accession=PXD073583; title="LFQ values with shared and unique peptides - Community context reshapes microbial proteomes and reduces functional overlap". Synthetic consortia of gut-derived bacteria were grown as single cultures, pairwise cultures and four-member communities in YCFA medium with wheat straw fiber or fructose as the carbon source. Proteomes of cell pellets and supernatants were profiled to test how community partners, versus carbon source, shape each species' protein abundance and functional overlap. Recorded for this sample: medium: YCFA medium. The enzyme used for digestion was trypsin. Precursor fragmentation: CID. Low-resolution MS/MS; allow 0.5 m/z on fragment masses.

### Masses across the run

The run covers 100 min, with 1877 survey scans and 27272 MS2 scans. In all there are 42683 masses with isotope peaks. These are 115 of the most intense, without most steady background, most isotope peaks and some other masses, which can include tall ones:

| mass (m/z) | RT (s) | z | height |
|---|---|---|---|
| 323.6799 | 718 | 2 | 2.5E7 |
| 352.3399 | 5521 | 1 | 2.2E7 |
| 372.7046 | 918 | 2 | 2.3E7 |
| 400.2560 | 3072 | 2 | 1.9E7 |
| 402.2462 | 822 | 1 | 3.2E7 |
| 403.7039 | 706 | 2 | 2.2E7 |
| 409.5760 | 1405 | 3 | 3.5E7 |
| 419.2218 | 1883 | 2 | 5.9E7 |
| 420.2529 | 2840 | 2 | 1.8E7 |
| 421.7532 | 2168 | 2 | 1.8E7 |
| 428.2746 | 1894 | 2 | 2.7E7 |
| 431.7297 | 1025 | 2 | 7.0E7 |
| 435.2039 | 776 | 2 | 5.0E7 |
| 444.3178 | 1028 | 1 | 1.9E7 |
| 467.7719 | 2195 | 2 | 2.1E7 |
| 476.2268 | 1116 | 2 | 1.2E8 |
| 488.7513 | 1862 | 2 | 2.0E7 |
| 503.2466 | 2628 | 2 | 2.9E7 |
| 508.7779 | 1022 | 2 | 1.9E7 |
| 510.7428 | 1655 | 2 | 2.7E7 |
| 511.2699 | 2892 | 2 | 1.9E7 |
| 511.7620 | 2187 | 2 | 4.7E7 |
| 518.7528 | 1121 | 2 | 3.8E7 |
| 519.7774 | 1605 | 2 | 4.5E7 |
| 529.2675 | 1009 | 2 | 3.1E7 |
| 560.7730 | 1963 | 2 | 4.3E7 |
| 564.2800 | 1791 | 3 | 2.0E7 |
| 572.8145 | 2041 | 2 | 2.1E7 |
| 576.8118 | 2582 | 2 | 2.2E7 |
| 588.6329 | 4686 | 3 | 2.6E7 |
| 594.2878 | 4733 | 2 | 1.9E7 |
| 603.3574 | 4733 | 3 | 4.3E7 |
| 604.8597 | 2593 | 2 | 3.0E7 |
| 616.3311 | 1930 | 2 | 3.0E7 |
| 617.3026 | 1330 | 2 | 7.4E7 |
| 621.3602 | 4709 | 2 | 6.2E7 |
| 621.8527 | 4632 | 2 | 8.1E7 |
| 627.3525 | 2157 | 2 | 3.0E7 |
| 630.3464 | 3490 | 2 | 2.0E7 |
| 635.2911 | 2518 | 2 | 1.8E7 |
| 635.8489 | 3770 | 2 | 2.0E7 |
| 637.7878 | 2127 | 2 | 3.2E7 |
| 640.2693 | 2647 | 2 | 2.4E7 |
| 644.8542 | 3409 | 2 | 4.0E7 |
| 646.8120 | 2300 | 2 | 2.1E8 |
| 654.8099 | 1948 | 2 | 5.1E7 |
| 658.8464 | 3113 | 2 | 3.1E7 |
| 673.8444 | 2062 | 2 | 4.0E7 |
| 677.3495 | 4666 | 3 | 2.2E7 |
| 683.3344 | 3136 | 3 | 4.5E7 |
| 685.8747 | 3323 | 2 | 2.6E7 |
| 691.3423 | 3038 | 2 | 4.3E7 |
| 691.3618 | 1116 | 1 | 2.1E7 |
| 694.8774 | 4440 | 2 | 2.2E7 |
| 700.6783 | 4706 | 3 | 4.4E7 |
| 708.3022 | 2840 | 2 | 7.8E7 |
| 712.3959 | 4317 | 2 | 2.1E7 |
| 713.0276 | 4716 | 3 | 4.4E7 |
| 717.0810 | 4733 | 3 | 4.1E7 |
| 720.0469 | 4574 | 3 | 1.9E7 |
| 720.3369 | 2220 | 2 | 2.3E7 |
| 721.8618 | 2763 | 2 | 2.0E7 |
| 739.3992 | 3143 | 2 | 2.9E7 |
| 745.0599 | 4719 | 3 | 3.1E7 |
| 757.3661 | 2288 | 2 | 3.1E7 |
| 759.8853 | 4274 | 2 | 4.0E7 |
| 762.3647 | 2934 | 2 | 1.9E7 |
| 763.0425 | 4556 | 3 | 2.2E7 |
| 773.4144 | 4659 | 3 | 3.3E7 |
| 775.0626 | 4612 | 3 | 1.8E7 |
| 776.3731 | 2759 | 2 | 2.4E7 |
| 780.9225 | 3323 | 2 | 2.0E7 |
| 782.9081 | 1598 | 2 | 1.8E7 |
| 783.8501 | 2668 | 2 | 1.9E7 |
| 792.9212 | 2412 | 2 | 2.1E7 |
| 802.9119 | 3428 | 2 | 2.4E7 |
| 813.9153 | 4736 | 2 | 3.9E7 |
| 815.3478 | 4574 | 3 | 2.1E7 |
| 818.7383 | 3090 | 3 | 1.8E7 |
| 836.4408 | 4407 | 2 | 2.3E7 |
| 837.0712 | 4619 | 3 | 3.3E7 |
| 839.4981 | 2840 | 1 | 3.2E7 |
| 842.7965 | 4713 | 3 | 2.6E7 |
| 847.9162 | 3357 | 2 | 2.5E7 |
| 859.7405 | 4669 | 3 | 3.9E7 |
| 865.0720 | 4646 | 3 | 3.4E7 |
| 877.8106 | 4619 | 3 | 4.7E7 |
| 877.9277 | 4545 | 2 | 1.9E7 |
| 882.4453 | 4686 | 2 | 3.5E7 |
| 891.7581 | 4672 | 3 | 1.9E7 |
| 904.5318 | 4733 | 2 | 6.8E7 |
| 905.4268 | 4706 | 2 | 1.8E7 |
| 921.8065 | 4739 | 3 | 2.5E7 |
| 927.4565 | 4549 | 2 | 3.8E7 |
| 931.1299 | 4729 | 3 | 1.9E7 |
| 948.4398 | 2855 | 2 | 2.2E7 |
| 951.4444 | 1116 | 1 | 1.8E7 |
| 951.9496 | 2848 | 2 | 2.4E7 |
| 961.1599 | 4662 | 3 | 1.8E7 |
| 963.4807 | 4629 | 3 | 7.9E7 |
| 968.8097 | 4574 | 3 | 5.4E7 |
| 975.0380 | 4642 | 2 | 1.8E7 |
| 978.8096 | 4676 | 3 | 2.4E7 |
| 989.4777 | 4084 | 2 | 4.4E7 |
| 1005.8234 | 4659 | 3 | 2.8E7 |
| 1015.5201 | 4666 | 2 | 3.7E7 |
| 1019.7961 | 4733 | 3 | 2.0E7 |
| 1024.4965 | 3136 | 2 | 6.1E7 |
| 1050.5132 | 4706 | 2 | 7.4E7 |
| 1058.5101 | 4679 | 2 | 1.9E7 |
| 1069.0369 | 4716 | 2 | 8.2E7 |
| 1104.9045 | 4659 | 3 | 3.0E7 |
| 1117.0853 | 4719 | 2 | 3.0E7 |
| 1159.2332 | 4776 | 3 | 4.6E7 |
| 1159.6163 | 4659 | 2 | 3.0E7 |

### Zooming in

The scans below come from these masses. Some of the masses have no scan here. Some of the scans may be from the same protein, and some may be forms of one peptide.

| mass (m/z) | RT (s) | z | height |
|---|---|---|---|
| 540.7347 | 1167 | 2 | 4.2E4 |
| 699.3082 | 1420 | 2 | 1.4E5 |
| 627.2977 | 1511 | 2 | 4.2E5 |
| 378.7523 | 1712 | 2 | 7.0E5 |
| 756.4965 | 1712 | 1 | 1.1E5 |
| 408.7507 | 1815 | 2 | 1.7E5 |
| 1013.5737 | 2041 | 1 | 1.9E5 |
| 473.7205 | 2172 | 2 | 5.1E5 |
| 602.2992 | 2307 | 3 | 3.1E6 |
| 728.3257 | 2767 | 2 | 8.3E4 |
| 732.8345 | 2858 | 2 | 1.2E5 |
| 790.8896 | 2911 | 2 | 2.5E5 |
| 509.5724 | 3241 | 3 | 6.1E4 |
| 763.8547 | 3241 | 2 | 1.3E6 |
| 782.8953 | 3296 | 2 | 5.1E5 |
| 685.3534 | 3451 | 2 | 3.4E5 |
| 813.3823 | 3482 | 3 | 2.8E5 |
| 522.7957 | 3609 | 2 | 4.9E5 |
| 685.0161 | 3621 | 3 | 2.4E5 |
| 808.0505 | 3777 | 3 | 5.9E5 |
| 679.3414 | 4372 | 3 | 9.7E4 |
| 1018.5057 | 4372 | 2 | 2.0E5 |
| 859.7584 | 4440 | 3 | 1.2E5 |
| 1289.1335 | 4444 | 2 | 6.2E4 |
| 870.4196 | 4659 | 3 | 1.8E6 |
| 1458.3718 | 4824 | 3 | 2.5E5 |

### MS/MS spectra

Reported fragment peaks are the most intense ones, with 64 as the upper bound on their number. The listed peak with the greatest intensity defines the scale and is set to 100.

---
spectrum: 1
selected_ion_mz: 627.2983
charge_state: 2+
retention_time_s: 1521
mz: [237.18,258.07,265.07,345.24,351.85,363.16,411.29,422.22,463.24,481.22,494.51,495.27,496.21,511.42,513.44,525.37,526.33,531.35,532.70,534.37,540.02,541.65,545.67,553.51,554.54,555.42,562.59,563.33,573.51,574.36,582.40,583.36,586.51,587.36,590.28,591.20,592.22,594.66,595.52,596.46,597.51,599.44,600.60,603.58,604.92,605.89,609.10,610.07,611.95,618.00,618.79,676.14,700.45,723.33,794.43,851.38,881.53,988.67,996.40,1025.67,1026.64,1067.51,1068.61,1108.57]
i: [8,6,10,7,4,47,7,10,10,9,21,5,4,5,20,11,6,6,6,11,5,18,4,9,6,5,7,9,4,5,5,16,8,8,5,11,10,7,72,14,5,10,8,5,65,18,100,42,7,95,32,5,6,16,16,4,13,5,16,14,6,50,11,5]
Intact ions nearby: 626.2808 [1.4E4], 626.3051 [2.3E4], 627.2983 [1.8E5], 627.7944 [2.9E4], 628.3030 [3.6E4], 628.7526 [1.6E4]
Sequence: SVADSADSVTSSK, probability 0.99
What each peak is: 618.00 = parent-H2O^2, 1067.51 = y11, 723.33 = y7, 794.43 = y8, 996.40 = y10, 881.53 = y9, 1068.61 = y11+i, 534.37 = y11^2, 525.37 = y11-H2O^2, 422.22 = y4, 345.24 = a4, 258.07 = b3, 531.35 = b6, 590.28 = y6-H2O

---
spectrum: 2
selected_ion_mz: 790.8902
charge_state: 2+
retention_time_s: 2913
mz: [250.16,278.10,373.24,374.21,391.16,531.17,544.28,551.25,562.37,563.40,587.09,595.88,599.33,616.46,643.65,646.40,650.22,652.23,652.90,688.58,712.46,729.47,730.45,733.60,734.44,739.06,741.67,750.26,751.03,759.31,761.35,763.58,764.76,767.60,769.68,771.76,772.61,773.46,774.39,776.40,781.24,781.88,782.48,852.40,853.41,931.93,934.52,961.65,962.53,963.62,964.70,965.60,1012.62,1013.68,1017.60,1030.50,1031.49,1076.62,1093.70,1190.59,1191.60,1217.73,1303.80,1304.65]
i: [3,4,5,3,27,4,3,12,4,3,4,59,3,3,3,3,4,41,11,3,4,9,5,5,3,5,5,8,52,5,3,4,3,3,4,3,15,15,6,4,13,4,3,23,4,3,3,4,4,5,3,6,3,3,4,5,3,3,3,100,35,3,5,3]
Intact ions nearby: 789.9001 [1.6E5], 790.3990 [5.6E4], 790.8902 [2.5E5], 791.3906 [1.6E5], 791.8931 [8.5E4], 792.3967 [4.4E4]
Sequence: NYLPQITTVNM[+15.9949]DR, probability 0.99
What each peak is: 1190.59 = y10, 595.88 = y10^2, 751.03 = y6, 652.23 = y11^2, 1191.60 = y10+i, 391.16 = b3, 852.40 = y7, 551.25 = y4, 729.47 = b6, 965.60 = y8, 373.24 = b3-H2O, 1303.80 = y11, 730.45 = b6+i, 1030.50 = b9, 278.10 = b2, 853.41 = y7+i, 650.22 = y5, 712.46 = b6-NH3, 1012.62 = b9-H2O, 599.33 = b5-NH3, 1304.65 = y11+i, 616.46 = b5, 1031.49 = b9+i, 250.16 = a2

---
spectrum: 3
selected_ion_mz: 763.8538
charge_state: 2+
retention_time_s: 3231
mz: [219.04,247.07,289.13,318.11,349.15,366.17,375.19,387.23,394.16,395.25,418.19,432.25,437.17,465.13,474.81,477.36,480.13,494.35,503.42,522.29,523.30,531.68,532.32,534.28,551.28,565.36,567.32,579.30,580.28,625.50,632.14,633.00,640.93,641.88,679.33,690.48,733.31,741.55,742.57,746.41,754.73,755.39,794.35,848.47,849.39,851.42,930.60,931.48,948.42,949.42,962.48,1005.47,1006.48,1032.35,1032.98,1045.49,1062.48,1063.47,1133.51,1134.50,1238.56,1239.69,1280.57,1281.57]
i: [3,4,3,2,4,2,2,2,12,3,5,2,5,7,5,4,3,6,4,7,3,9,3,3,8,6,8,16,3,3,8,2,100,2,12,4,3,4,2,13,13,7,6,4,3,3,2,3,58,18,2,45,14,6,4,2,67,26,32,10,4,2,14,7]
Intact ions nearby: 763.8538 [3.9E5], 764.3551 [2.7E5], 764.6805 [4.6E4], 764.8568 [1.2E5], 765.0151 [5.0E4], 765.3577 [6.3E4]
Sequence: FVFAGGPGDNFENR, probability 0.99
What each peak is: 640.93 = y12^2, 1062.48 = y10, 948.42 = y8, 1005.47 = y9, 1133.51 = y11, 1063.47 = y10+i, 949.42 = y8+i, 579.30 = b6, 1006.48 = y9+i, 1280.57 = y12, 754.73 = parent-H2O^2, 394.16 = b3, 679.33 = y5, 1134.50 = y11+i, 531.68 = y10^2, 567.32 = y11^2, 551.28 = a6, 1281.57 = y12+i, 522.29 = b5, 465.13 = b4, 794.35 = y6, 565.36 = y4, 437.17 = a4, 474.81 = y8^2, 418.19 = y3, 848.47 = b9, 503.42 = y9^2, 247.07 = b2, 690.48 = y13^2, 1238.56 = b12, 289.13 = y2, 733.31 = b8, 851.42 = y7, 395.25 = b3+i, 523.30 = b5+i, 580.28 = b6+i, 931.48 = y8-NH3, 849.39 = b9+i, 962.48 = b10, 1239.69 = b12+i, 366.17 = a3, 1045.49 = y10-NH3

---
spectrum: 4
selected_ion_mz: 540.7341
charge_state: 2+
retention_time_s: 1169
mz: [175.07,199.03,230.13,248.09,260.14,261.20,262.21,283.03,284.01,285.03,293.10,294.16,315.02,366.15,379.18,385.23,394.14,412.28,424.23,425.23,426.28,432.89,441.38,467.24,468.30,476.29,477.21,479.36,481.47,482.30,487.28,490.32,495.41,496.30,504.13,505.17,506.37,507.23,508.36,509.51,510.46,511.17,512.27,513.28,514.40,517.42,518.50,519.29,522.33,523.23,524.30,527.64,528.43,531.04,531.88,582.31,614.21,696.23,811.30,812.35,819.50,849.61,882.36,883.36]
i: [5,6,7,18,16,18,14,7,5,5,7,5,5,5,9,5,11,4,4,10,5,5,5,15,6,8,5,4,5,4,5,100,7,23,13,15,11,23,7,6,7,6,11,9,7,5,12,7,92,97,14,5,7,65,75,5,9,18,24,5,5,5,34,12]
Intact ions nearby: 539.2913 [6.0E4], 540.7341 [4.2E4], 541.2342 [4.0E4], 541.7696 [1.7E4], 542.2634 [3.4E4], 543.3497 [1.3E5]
Sequence: TPADNDYER, probability 0.95
What each peak is: 490.32 = y8^2, 531.88 = parent-H2O^2, 882.36 = y7, 811.30 = y6, 696.23 = y5, 467.24 = y3, 883.36 = y7+i, 614.21 = b6, 468.30 = y3+i, 199.03 = b2, 385.23 = b4, 812.35 = y6+i, 582.31 = y4, 175.07 = y1

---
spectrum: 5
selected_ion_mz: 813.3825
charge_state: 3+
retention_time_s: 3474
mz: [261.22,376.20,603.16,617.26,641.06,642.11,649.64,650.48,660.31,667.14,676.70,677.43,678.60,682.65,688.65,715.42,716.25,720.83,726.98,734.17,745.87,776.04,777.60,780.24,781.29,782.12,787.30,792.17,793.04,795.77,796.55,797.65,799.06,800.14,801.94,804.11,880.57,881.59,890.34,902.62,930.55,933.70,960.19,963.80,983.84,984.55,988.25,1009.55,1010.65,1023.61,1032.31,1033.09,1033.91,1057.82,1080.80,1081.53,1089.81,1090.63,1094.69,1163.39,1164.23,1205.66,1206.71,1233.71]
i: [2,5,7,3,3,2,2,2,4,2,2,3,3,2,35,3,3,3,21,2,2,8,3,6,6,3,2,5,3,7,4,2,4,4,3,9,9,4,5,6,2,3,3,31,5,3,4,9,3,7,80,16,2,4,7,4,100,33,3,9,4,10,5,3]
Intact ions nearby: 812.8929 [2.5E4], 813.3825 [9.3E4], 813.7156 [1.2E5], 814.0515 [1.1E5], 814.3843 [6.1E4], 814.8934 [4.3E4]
Sequence: IFDPNM[+15.9949]NTHFPVEGYSTPDLK, probability 0.99
What each peak is: 1089.81 = y19^2, 1032.31 = y18^2, 688.65 = y18^3, 726.98 = y19^3, 1205.66 = y11, 880.57 = y8, 1163.39 = y20^2, 1009.55 = y9, 376.20 = b3, 1206.71 = y11+i, 660.31 = y6, 881.59 = y8+i, 1233.71 = b10, 933.70 = b16^2, 715.42 = b12^2, 1010.65 = y9+i, 261.22 = b2

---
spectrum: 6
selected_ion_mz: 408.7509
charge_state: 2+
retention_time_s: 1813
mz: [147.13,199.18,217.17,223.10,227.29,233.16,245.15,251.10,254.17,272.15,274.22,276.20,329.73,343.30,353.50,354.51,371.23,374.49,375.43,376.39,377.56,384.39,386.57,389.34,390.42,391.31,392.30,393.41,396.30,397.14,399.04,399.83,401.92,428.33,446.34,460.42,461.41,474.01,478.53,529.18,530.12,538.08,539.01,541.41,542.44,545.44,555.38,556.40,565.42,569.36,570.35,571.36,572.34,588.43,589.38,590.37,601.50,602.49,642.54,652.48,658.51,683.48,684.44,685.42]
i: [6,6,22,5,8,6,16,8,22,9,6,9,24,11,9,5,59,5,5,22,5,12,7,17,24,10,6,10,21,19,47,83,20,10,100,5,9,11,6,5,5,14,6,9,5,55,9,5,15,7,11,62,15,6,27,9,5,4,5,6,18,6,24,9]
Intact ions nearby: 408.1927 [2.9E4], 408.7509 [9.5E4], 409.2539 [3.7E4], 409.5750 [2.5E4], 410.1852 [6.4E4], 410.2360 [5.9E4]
Sequence: GTIVGITR, probability 0.95
What each peak is: 446.34 = y4, 399.83 = parent-H2O^2, 371.23 = b4, 545.44 = y5, 254.17 = b3-H2O, 658.51 = y6, 389.34 = y3, 343.30 = a4, 428.33 = b5, 276.20 = y2, 541.41 = b6, 272.15 = b3, 642.54 = b7

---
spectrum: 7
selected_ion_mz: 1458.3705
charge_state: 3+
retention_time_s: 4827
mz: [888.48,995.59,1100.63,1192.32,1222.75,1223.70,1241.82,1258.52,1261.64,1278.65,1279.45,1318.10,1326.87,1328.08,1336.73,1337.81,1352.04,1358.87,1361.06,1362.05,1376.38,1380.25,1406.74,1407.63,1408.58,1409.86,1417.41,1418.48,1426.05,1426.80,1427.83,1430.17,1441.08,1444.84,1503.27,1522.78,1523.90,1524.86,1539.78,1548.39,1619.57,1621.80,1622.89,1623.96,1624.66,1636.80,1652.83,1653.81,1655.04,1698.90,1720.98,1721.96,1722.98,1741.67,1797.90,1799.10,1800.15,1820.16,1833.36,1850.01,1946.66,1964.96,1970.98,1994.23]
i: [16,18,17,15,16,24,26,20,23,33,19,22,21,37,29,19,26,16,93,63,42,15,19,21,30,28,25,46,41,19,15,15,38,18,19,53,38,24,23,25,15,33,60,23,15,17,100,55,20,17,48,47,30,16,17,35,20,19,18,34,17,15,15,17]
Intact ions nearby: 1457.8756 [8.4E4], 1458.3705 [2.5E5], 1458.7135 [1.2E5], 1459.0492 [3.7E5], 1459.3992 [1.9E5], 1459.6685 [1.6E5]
Sequence: DKENNTGEYNIFNLPVLEEFDGIVVDANN[+0.9840]ITDYEVLQK, probability 0.30; else DKENNTGEYN[+0.9840]IFNLPVLEEFDGIVVDANNITDYEVLQK, probability 0.15; else DKENNTGEYNIFNLPVLEEFDGIVVDAN[+0.9840]NITDYEVLQK, probability 0.15; else DKENNTGEYNIFN[+0.9840]LPVLEEFDGIVVDANNITDYEVLQK, probability 0.10
What each peak is (top candidate): 1652.83 = b14, 1361.06 = y24^2, 1622.89 = y14, 1653.81 = b14+i, 1721.96 = y15, 1376.38 = b24^2, 1426.05 = b25^2, 1278.65 = b11, 1722.98 = y15+i, 1241.82 = b21^2, 1548.39 = y27^2, 1223.70 = y10, 1539.78 = b13, 1623.96 = y14+i, 1407.63 = b12-H2O, 1326.87 = b23^2, 1279.45 = b11+i, 995.59 = y8, 1797.90 = b32^2, 888.48 = b8

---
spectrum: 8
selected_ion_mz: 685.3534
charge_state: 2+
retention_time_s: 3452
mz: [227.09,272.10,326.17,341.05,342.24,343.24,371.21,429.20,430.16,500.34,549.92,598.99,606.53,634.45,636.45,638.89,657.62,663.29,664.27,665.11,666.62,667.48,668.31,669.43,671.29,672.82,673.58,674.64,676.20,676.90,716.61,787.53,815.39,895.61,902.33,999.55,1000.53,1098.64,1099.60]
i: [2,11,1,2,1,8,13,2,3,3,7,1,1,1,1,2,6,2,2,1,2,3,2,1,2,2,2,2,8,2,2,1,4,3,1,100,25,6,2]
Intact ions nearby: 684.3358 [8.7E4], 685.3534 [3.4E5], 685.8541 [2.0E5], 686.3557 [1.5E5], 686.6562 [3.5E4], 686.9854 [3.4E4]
Sequence: TGLVPDAYFSATK, probability 0.99
What each peak is: 999.55 = y9, 1000.53 = y9+i, 371.21 = b4, 272.10 = b3, 343.24 = a4, 676.20 = parent-H2O^2, 549.92 = y10^2, 1098.64 = y10, 500.34 = y9^2, 1099.60 = y10+i

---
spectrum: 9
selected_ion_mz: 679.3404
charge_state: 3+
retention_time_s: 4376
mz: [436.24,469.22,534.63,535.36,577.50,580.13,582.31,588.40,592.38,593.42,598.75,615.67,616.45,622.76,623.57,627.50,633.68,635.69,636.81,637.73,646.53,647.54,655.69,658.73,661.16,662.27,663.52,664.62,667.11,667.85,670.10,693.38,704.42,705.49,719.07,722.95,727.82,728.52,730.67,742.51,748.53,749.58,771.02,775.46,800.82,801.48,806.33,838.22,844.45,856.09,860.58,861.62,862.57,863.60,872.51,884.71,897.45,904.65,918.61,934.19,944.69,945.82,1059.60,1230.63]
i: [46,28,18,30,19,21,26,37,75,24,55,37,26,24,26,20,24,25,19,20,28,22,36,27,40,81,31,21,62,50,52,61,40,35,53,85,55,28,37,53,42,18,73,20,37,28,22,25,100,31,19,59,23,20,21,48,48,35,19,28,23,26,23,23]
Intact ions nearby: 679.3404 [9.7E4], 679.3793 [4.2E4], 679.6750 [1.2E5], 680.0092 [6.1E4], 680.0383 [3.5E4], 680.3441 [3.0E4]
Sequence: [-17.0265]-QLEDIYNKDQLTGVFNR, probability 0.99
What each peak is: 722.95 = b12^2, 592.38 = y5, 693.38 = y6, 727.82 = y12^2, 436.24 = y3, 615.67 = b10^2, 800.82 = b14^2, 535.36 = y4, 469.22 = b4, 646.53 = y11^2, 582.31 = b5, 593.42 = y5+i, 1230.63 = b10, 806.33 = y7

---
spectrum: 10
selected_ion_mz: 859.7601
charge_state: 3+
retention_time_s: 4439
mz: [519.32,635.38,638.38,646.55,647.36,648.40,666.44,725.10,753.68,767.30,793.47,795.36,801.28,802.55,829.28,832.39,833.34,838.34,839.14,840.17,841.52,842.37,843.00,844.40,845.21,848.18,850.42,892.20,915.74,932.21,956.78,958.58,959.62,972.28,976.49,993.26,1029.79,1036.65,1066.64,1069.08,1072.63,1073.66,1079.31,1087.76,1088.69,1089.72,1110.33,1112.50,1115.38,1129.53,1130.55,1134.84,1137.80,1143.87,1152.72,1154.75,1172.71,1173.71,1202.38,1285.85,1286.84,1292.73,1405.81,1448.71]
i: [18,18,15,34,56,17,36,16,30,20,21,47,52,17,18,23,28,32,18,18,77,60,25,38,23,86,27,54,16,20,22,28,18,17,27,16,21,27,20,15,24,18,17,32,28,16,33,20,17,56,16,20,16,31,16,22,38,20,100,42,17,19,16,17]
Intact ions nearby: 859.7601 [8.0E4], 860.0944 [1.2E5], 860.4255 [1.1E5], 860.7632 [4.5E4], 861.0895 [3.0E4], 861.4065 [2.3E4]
Sequence: YQLTELNNPVLYGNYEFSTGVR, probability 0.99
What each peak is: 1202.38 = b21^2, 1129.53 = y10, 892.20 = b15^2, 795.36 = y7, 1285.85 = b11, 1172.71 = b10, 844.40 = b7-H2O, 666.44 = y6, 1143.87 = y20^2, 753.68 = b13^2, 958.58 = y8, 976.49 = b8, 1036.65 = y18^2, 1072.63 = y9, 845.21 = b7-H2O+i, 956.78 = b16^2, 1154.75 = b10-H2O, 1173.71 = b10+i, 1112.50 = y10-NH3, 1292.73 = y11, 635.38 = b5, 959.62 = y8+i, 519.32 = y5, 1286.84 = b11+i, 1448.71 = b12, 972.28 = y17^2, 915.74 = y16^2, 1152.72 = b20^2, 725.10 = b12^2, 1130.55 = y10+i, 1405.81 = y12

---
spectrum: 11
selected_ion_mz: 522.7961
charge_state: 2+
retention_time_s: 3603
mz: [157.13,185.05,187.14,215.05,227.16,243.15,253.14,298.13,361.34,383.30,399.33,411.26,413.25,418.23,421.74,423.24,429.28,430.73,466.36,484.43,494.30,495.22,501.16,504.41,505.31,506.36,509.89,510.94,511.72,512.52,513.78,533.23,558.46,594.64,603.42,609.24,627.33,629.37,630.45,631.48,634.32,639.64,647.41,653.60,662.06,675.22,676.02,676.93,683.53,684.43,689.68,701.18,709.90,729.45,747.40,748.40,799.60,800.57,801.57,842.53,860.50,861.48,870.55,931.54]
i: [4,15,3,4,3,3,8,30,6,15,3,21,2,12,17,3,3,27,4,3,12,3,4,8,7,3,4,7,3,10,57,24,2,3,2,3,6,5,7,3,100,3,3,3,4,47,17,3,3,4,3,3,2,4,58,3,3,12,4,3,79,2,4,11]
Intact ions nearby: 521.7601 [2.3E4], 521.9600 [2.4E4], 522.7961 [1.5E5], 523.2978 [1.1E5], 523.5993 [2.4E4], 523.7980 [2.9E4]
Sequence: IALLTDGWR, probability 0.99
What each peak is: 634.32 = y5, 860.50 = y7, 747.40 = y6, 513.78 = parent-H2O^2, 298.13 = b3, 430.73 = y7^2, 533.23 = y4, 411.26 = b4, 421.74 = y7-H2O^2, 383.30 = a4, 185.05 = b2, 494.30 = b5-H2O, 418.23 = y3, 931.54 = y8, 512.52 = b5, 627.33 = b6, 361.34 = y2, 729.45 = y6-H2O, 684.43 = b7, 870.55 = b8, 495.22 = b5-H2O+i, 748.40 = y6+i, 861.48 = y7+i

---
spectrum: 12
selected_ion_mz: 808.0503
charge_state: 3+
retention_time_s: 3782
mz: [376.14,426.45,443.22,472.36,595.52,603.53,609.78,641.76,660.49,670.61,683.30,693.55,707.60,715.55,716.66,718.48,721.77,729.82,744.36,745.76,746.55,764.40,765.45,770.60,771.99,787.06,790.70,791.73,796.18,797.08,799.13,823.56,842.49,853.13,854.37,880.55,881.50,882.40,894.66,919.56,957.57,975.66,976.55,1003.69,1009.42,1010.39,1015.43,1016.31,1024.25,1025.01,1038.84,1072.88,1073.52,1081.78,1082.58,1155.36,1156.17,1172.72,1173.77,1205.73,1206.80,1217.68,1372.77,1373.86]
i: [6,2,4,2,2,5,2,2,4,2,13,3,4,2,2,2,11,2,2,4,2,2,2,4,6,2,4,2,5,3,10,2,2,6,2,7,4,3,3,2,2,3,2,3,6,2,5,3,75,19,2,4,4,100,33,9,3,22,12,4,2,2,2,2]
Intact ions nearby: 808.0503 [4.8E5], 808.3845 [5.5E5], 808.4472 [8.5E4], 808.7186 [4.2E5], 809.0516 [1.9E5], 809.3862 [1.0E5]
Relative to scan 5, this peptide measures about 16.00 Da lighter. Recurring here: scan 5's b3, y6, y8, y9 and y11. Shifted by that mass, divided by the ion's charge: scan 5's b12^2 to 707.60, y18^2 to 1024.25, y18^3 to 683.30, y19^2 to 1081.78, y19^3 to 721.77.
Sequence: IFDPNMNTHFPVEGYSTPDLK, probability 0.99
What each peak is: 1081.78 = y19^2, 1024.25 = y18^2, 683.30 = y18^3, 721.77 = y19^3, 1155.36 = y20^2, 880.55 = y8, 853.13 = y15^2, 376.14 = b3, 771.99 = b13^2, 1009.42 = y9, 603.53 = y11^2, 796.18 = y14^2, 707.60 = b12^2, 881.50 = y8+i, 660.49 = y6, 1205.73 = y11, 975.66 = y17^2, 1010.39 = y9+i, 1206.80 = y11+i

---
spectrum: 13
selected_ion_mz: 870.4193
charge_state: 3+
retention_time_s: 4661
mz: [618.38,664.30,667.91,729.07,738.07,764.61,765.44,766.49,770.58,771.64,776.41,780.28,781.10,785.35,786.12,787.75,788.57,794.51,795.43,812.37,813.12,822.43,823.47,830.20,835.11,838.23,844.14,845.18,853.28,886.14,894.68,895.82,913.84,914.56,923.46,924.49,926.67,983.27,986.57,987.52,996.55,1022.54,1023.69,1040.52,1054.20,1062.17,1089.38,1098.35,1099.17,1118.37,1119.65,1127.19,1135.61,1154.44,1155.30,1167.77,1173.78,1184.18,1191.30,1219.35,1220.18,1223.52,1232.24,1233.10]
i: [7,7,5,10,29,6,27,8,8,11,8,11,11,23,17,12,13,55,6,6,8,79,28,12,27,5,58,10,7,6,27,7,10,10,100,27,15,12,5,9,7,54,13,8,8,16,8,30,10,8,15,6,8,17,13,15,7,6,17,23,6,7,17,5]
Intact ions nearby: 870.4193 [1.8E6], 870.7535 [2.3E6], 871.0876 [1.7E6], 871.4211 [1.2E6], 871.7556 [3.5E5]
Sequence: TAELN[+0.9840]GYHVPEDFLVTGFDNLEK, probability 0.95
What each peak is: 923.46 = y8, 822.43 = y7, 844.14 = b15^2, 794.51 = b14^2, 1022.54 = y9, 1098.35 = y19^2, 738.07 = b13^2, 823.47 = y7+i, 894.68 = b16^2, 835.11 = b15-H2O^2, 924.49 = y8+i, 765.44 = y6, 1219.35 = y21^2, 1154.44 = y20^2, 1232.24 = b22^2, 1167.77 = b21^2, 1023.69 = y9+i, 729.07 = b13-H2O^2, 987.52 = b18-H2O^2, 1040.52 = y18^2, 766.49 = y6+i, 1135.61 = y10, 1054.20 = b19^2, 618.38 = y5, 664.30 = b12^2, 996.55 = b18^2, 812.37 = y14^2, 986.57 = b9

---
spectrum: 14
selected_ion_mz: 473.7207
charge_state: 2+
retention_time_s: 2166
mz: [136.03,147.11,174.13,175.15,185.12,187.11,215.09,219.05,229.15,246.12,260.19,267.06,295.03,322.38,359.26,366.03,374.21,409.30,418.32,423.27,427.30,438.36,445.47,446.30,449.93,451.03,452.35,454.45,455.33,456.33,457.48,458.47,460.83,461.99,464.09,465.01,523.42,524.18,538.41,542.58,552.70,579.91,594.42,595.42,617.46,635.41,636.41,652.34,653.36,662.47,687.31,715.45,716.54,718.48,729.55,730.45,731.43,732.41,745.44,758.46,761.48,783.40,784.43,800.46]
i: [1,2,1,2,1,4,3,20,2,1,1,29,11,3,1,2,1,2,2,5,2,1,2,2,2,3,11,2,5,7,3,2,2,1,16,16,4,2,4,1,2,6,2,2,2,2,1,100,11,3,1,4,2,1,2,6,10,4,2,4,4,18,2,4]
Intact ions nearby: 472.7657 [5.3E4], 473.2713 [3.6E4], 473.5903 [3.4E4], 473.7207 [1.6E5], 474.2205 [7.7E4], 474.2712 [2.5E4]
Sequence: YMNDYIK, probability 0.99
What each peak is: 652.34 = y5, 267.06 = a2, 783.40 = y6, 295.03 = b2, 653.36 = y5+i, 423.27 = y3, 538.41 = y4, 800.46 = b6, 784.43 = y6+i

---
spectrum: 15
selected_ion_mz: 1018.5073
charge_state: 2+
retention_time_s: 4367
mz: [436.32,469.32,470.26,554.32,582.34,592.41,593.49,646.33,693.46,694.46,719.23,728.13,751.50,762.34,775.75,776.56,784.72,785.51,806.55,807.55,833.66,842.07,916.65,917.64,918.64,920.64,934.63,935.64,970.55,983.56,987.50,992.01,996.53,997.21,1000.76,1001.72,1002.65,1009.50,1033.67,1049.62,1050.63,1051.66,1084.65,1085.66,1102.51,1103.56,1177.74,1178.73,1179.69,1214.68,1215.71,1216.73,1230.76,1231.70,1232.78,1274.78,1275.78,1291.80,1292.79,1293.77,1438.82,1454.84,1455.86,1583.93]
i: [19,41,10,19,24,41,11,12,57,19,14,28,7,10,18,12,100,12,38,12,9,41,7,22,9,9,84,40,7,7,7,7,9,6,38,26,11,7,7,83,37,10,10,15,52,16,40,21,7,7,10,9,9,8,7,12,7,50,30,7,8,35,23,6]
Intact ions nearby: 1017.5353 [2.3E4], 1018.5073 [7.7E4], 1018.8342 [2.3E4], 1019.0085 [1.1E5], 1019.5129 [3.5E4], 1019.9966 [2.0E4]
The same neutral mass as scan 9, at another charge and at about the same time. Recurring here: that scan's b5, b10, y3, y5, y6, y7, y11^2 and y12^2.
Sequence: [-17.0265]-QLEDIYNKDQLTGVFNR, probability 0.99
What each peak is: 784.72 = y13^2, 934.63 = y8, 1049.62 = y9, 693.46 = y6, 1102.51 = b9, 1291.80 = y11, 592.41 = y5, 842.07 = y14^2, 469.32 = b4, 935.64 = y8+i, 1177.74 = y10, 806.55 = y7, 1050.63 = y9+i, 1454.84 = y12, 1292.79 = y11+i, 728.13 = y12^2, 582.34 = b5, 1455.86 = y12+i, 917.64 = y8-NH3, 1178.73 = y10+i, 694.46 = y6+i, 554.32 = a5, 436.32 = y3, 1103.56 = b9+i, 1085.66 = b9-NH3, 646.33 = y11^2, 1274.78 = y11-NH3, 807.55 = y7+i, 593.49 = y5+i, 1084.65 = b9-H2O, 470.26 = b4+i, 918.64 = y8-NH3+i, 1230.76 = b10, 1231.70 = b10+i, 987.50 = b8, 1275.78 = y11-NH3+i, 1009.50 = parent-H2O^2, 970.55 = b8-NH3, 751.50 = b13^2, 916.65 = y8-H2O, 1583.93 = b14-NH3

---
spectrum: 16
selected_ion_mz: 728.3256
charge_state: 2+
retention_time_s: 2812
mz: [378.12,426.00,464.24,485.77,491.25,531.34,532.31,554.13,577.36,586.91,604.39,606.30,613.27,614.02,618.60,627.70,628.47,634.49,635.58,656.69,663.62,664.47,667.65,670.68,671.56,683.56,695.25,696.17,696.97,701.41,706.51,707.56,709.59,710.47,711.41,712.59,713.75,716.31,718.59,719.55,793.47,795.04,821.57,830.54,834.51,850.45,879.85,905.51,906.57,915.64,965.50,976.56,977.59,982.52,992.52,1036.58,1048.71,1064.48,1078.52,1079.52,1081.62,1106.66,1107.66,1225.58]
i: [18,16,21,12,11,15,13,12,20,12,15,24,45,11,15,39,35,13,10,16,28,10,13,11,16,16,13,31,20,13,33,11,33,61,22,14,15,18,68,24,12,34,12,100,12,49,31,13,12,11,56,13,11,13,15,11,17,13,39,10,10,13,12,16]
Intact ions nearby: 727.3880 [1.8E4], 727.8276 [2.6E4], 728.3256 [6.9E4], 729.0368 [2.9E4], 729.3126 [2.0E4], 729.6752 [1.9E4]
Sequence: MVM[+15.9949]LDGSELSDSR, probability 0.95
What each peak is: 965.50 = y9, 850.45 = y8, 613.27 = y11^2, 1078.52 = y10, 706.51 = y6, 606.30 = b5, 464.24 = y4, 577.36 = y5, 378.12 = b3, 1225.58 = y11, 992.52 = b9, 793.47 = y7, 491.25 = b4, 707.56 = y6+i

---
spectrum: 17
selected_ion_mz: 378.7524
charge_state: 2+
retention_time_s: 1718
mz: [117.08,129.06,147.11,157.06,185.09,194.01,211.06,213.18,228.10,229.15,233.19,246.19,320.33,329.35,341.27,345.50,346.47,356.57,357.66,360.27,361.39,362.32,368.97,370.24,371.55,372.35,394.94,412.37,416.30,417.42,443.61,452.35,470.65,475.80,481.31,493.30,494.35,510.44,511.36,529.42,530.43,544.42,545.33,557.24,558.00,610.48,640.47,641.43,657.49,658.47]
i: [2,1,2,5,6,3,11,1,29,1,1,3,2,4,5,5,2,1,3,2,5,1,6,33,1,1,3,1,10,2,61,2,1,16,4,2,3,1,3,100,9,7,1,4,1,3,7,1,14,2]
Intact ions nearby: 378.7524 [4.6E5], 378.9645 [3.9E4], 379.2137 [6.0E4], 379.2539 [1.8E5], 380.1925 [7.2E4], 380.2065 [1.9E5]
Sequence: VQLAVVK, probability 0.95
What each peak is: 529.42 = y5, 370.24 = parent-H2O^2, 228.10 = b2, 657.49 = y6, 211.06 = b2-NH3, 416.30 = y4, 530.43 = y5+i, 640.47 = y6-NH3, 341.27 = b3, 329.35 = y6^2, 511.36 = b5, 610.48 = b6, 494.35 = b5-NH3, 246.19 = y2, 147.11 = y1, 658.47 = y6+i, 417.42 = y4+i, 641.43 = y6-NH3+i

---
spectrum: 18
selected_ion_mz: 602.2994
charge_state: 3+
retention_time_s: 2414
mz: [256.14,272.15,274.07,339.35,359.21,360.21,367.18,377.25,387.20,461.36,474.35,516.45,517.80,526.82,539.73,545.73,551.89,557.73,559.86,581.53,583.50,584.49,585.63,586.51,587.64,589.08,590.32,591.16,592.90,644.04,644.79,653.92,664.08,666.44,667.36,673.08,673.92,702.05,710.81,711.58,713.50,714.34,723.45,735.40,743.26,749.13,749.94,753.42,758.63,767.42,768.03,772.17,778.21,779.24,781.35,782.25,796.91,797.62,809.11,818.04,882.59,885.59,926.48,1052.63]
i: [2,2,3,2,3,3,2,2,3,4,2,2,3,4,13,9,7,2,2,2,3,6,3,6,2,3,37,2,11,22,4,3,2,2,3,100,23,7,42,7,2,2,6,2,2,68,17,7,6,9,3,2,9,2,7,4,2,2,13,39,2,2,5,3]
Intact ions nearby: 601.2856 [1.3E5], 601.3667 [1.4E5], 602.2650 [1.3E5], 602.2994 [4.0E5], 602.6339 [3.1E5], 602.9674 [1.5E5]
Sequence: unidentified

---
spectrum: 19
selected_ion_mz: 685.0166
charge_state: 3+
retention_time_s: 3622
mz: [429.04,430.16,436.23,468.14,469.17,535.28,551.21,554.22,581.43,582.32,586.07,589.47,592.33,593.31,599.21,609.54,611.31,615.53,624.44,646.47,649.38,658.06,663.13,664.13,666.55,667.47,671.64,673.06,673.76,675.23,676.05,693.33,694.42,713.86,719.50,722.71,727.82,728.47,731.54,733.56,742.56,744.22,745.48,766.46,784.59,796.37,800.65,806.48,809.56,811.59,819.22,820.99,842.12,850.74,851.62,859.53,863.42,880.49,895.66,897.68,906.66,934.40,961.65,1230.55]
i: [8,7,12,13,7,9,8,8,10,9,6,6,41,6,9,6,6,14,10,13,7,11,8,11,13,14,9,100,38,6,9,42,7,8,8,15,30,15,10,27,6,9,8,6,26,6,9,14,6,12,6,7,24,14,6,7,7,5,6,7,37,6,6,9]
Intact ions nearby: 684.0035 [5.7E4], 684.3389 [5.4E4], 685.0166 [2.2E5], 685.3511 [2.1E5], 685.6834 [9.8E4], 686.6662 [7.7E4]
Against scan 15, this peptide measures about 17.03 Da heavier. Shared peaks include that scan's y5, y6, y7, y8, y11^2, y12^2, y13^2 and y14^2. Shifted by that mass: that scan's b5 to 599.21.
Sequence: QLEDIYNKDQLTGVFNR, probability 0.99
What each peak is: 693.33 = y6, 592.33 = y5, 906.66 = y15^2, 727.82 = y12^2, 784.59 = y13^2, 842.12 = y14^2, 615.53 = b10-H2O^2, 806.48 = y7, 468.14 = b4-H2O or y8^2, 646.47 = y11^2, 436.23 = y3, 731.54 = b12^2, 624.44 = b10^2, 800.65 = b14-H2O^2, 535.28 = y4, 599.21 = b5, 694.42 = y6+i, 934.40 = y8, 809.56 = b14^2, 589.47 = y10^2, 593.31 = y5+i

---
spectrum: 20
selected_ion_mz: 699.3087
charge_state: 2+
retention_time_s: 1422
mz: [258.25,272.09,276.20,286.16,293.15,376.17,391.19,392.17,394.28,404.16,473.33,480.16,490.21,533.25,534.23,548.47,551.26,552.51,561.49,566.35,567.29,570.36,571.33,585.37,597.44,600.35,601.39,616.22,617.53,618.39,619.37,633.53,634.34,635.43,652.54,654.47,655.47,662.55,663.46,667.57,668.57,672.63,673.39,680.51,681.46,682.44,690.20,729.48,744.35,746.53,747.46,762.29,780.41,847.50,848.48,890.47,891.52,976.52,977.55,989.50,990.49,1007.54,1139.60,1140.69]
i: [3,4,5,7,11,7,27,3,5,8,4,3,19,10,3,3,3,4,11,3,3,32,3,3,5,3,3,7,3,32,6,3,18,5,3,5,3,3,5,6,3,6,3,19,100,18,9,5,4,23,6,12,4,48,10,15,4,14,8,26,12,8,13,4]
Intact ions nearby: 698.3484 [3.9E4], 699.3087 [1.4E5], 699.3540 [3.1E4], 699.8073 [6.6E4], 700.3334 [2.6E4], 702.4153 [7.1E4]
Sequence: EEYETQQVDEK, probability 0.99
What each peak is: 847.50 = y7, 570.36 = y9^2, 618.39 = y5, 391.19 = y3, 989.50 = b8-H2O, 746.53 = y6, 490.21 = y4, 634.34 = b5-H2O, 890.47 = b7-H2O, 976.52 = y8, 1139.60 = y9, 762.29 = b6-H2O, 561.49 = y9-H2O^2, 848.48 = y7+i, 533.25 = b4-H2O, 690.20 = parent-H2O^2, 1007.54 = b8, 404.16 = b3-H2O, 977.55 = y8+i, 747.46 = y6+i, 619.37 = y5+i, 729.48 = y6-NH3, 635.43 = b5-H2O+i, 276.20 = y2, 394.28 = a3, 473.33 = y4-NH3, 780.41 = b6, 1140.69 = y9+i, 258.25 = y2-H2O, 551.26 = b4, 600.35 = y5-H2O, 392.17 = y3+i

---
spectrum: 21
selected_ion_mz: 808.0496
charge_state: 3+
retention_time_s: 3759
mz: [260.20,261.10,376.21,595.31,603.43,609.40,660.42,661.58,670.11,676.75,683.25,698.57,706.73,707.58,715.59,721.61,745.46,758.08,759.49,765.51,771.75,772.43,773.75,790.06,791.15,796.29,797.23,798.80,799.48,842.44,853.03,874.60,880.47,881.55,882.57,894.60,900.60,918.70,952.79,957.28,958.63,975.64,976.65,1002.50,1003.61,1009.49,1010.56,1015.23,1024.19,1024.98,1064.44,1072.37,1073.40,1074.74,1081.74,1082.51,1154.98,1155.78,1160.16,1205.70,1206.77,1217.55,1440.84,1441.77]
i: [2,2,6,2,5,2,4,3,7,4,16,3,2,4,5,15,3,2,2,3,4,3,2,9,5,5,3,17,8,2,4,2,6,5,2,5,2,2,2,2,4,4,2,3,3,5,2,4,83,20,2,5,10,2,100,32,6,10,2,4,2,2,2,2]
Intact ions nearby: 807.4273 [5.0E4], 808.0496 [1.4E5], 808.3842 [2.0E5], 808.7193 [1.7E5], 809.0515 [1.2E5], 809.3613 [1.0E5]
The same precursor as scan 12 and at about the same time. The peaks in common include scan 12's y11^2, y15^2, y17^2, y18^2, y18^3, y19^2, y19^3 and y20^2.
Sequence: IFDPNMNTHFPVEGYSTPDLK, probability 0.99
What each peak is: 1081.74 = y19^2, 1024.19 = y18^2, 683.25 = y18^3, 721.61 = y19^3, 1154.98 = y20^2, 376.21 = b3, 880.47 = y8, 1009.49 = y9, 603.43 = y11^2, 853.03 = y15^2, 1205.70 = y11, 975.64 = y17^2, 707.58 = b12^2, 660.42 = y6, 745.46 = y13^2, 1010.56 = y9+i, 918.70 = y16^2, 260.20 = y2, 1206.77 = y11+i, 609.40 = b10^2, 1217.55 = b10

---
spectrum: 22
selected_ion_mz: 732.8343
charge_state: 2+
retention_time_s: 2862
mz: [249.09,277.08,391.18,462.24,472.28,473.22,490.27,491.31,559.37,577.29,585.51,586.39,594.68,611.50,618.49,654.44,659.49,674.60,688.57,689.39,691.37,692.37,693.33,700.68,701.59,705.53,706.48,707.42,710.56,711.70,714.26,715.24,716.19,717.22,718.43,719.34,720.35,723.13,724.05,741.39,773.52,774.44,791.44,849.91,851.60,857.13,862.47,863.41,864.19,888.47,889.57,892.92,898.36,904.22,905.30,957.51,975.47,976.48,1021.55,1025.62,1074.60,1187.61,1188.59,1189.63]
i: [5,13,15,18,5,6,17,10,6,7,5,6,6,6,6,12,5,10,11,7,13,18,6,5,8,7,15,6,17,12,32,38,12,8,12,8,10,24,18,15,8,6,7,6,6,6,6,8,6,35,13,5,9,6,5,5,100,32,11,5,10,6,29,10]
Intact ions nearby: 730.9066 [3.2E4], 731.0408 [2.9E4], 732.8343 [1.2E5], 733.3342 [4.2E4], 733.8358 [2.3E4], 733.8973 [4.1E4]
Sequence: FENVSFSYETGGK, probability 0.99
What each peak is: 975.47 = y9, 888.47 = y8, 976.48 = y9+i, 1188.59 = y11, 462.24 = a4, 490.27 = b4, 741.39 = y7, 391.18 = b3, 889.57 = y8+i, 277.08 = b2, 654.44 = y6, 491.31 = y5, 1189.63 = y11+i, 1074.60 = y10, 577.29 = b5, 559.37 = b5-H2O, 473.22 = b4-NH3, 1187.61 = b10-NH3, 249.09 = a2, 659.49 = y12^2, 472.28 = b4-H2O

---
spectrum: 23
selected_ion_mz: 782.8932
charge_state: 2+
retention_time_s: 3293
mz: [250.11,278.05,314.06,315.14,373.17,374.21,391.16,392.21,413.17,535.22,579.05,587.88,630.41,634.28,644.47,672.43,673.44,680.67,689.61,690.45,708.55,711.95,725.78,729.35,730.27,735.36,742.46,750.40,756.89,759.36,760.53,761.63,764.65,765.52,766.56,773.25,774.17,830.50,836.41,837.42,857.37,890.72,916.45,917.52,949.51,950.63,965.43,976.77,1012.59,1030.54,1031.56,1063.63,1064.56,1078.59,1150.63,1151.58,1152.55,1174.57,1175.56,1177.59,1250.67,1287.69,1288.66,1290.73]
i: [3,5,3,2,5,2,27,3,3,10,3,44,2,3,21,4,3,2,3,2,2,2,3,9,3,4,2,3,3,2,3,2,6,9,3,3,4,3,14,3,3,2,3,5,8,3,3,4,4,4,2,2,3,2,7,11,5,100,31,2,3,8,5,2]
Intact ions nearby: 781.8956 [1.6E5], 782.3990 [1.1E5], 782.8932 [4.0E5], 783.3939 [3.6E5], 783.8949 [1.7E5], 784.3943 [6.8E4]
Against scan 2, the neutral mass is about 15.99 Da lighter. Shared peaks include scan 2's b2, b3, b6 and b9. Shifted by that mass: that scan's y4 to 535.22, y5 to 634.28, y6 to 735.36, y7 to 836.41, y8 to 949.51.
Sequence: NYLPQITTVNMDR, probability 0.99
What each peak is: 1174.57 = y10, 587.88 = y10^2, 1175.56 = y10+i, 391.16 = b3, 644.47 = y11^2, 836.41 = y7, 535.22 = y4, 729.35 = b6, 949.51 = y8, 1287.69 = y11, 278.05 = b2, 1288.66 = y11+i, 373.17 = b3-H2O, 735.36 = y6, 1030.54 = b9, 1012.59 = b9-H2O, 837.42 = y7+i, 392.21 = b3+i, 730.27 = b6+i, 634.28 = y5, 250.11 = a2, 950.63 = y8+i, 830.50 = b7, 1031.56 = b9+i

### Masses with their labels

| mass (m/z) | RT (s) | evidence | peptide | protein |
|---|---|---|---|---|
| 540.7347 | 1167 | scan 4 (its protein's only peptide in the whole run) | TPADNDYER | Right handed beta helix region (A0A1M6G2F1) (rests on one peptide) |
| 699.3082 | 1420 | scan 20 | EEYETQQVDEK | ATP-binding cassette, subfamily B (A0A1M5ZUK7) |
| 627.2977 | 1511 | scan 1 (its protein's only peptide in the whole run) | SVADSADSVTSSK | Multidrug resistance efflux pump (A0A1M5WAN8) (rests on one peptide) |
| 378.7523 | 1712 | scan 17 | VQLAVVK | Diguanylate cyclase (GGDEF) domain-containing protein (A0A1M5WKE3) |
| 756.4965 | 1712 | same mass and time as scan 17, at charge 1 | VQLAVVK | Diguanylate cyclase (GGDEF) domain-containing protein (A0A1M5WKE3) |
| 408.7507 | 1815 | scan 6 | GTIVGITR | glpK |
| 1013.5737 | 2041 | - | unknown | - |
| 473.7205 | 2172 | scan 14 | YMNDYIK | Diguanylate cyclase (GGDEF) domain-containing protein (A0A1M5WKE3) |
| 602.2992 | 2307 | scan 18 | unknown | - |
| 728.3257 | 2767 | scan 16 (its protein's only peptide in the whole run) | MVM[+15.9949]LDGSELSDSR | 2',3'-cyclic-nucleotide 2'-phosphodiesterase / 3'-nucleotidase (A0A1M5Z2Y5) (rests on one peptide) |
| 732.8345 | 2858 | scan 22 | FENVSFSYETGGK | ATP-binding cassette, subfamily B (A0A1M5ZUK7) |
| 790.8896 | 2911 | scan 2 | NYLPQITTVNM[+15.9949]DR | Diguanylate cyclase (GGDEF) domain-containing protein (A0A1M5WKE3) |
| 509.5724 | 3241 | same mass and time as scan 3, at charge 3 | FVFAGGPGDNFENR | Diguanylate cyclase (GGDEF) domain-containing protein (A0A1M5WKE3) |
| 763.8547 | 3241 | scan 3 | FVFAGGPGDNFENR | Diguanylate cyclase (GGDEF) domain-containing protein (A0A1M5WKE3) |
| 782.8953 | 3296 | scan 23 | NYLPQITTVNMDR | Diguanylate cyclase (GGDEF) domain-containing protein (A0A1M5WKE3) |
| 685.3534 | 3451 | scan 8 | TGLVPDAYFSATK | glpK |
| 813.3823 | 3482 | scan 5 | IFDPNM[+15.9949]NTHFPVEGYSTPDLK | Diguanylate cyclase (GGDEF) domain-containing protein (A0A1M5WKE3) |
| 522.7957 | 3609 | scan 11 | IALLTDGWR | Diguanylate cyclase (GGDEF) domain-containing protein (A0A1M5WKE3) |
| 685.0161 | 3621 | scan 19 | QLEDIYNKDQLTGVFNR | Diguanylate cyclase (GGDEF) domain-containing protein (A0A1M5WKE3) |
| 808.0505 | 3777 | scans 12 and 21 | IFDPNMNTHFPVEGYSTPDLK | Diguanylate cyclase (GGDEF) domain-containing protein (A0A1M5WKE3) |
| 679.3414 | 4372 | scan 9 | [-17.0265]-QLEDIYNKDQLTGVFNR | Diguanylate cyclase (GGDEF) domain-containing protein (A0A1M5WKE3) |
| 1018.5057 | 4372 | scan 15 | [-17.0265]-QLEDIYNKDQLTGVFNR | Diguanylate cyclase (GGDEF) domain-containing protein (A0A1M5WKE3) |
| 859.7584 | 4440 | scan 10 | YQLTELNNPVLYGNYEFSTGVR | Diguanylate cyclase (GGDEF) domain-containing protein (A0A1M5WKE3) |
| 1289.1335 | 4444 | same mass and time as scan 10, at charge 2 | YQLTELNNPVLYGNYEFSTGVR | Diguanylate cyclase (GGDEF) domain-containing protein (A0A1M5WKE3) |
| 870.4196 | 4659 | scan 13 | TAELN[+0.9840]GYHVPEDFLVTGFDNLEK | Diguanylate cyclase (GGDEF) domain-containing protein (A0A1M5WKE3) |
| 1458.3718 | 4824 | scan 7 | DKENNTGEYNIFNLPVLEEFDGIVVDANN[+0.9840]ITDYEVLQK (only a guess) | Diguanylate cyclase (GGDEF) domain-containing protein (A0A1M5WKE3), if the peptide is right |

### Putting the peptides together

- Scans 2, 3, 5, 9, 10, 11, 12, 13, 14, 15, 17, 19, 21 and 23: 9 peptides of Diguanylate cyclase (GGDEF) domain-containing protein (SAMN02745229_01050, A0A1M5WKE3, Butyrivibrio fibrisolvens). These scans cover residues 4-12, 134-147, 160-188, 211-233, 236-248, 355-382 and 462-478 of its 614 residues. Scan 7 may belong here too.
- Scans 6 and 8: 2 peptides of Glycerol kinase (glpK, A0A1M6BV60, Butyrivibrio fibrisolvens). These scans cover residues 129-141 and 362-369 of its 502 residues.
- Scans 20 and 22: 2 peptides of ATP-binding cassette, subfamily B (SAMN02745229_02712, A0A1M5ZUK7, Butyrivibrio fibrisolvens). These scans cover residues 217-227 and 340-352 of its 574 residues.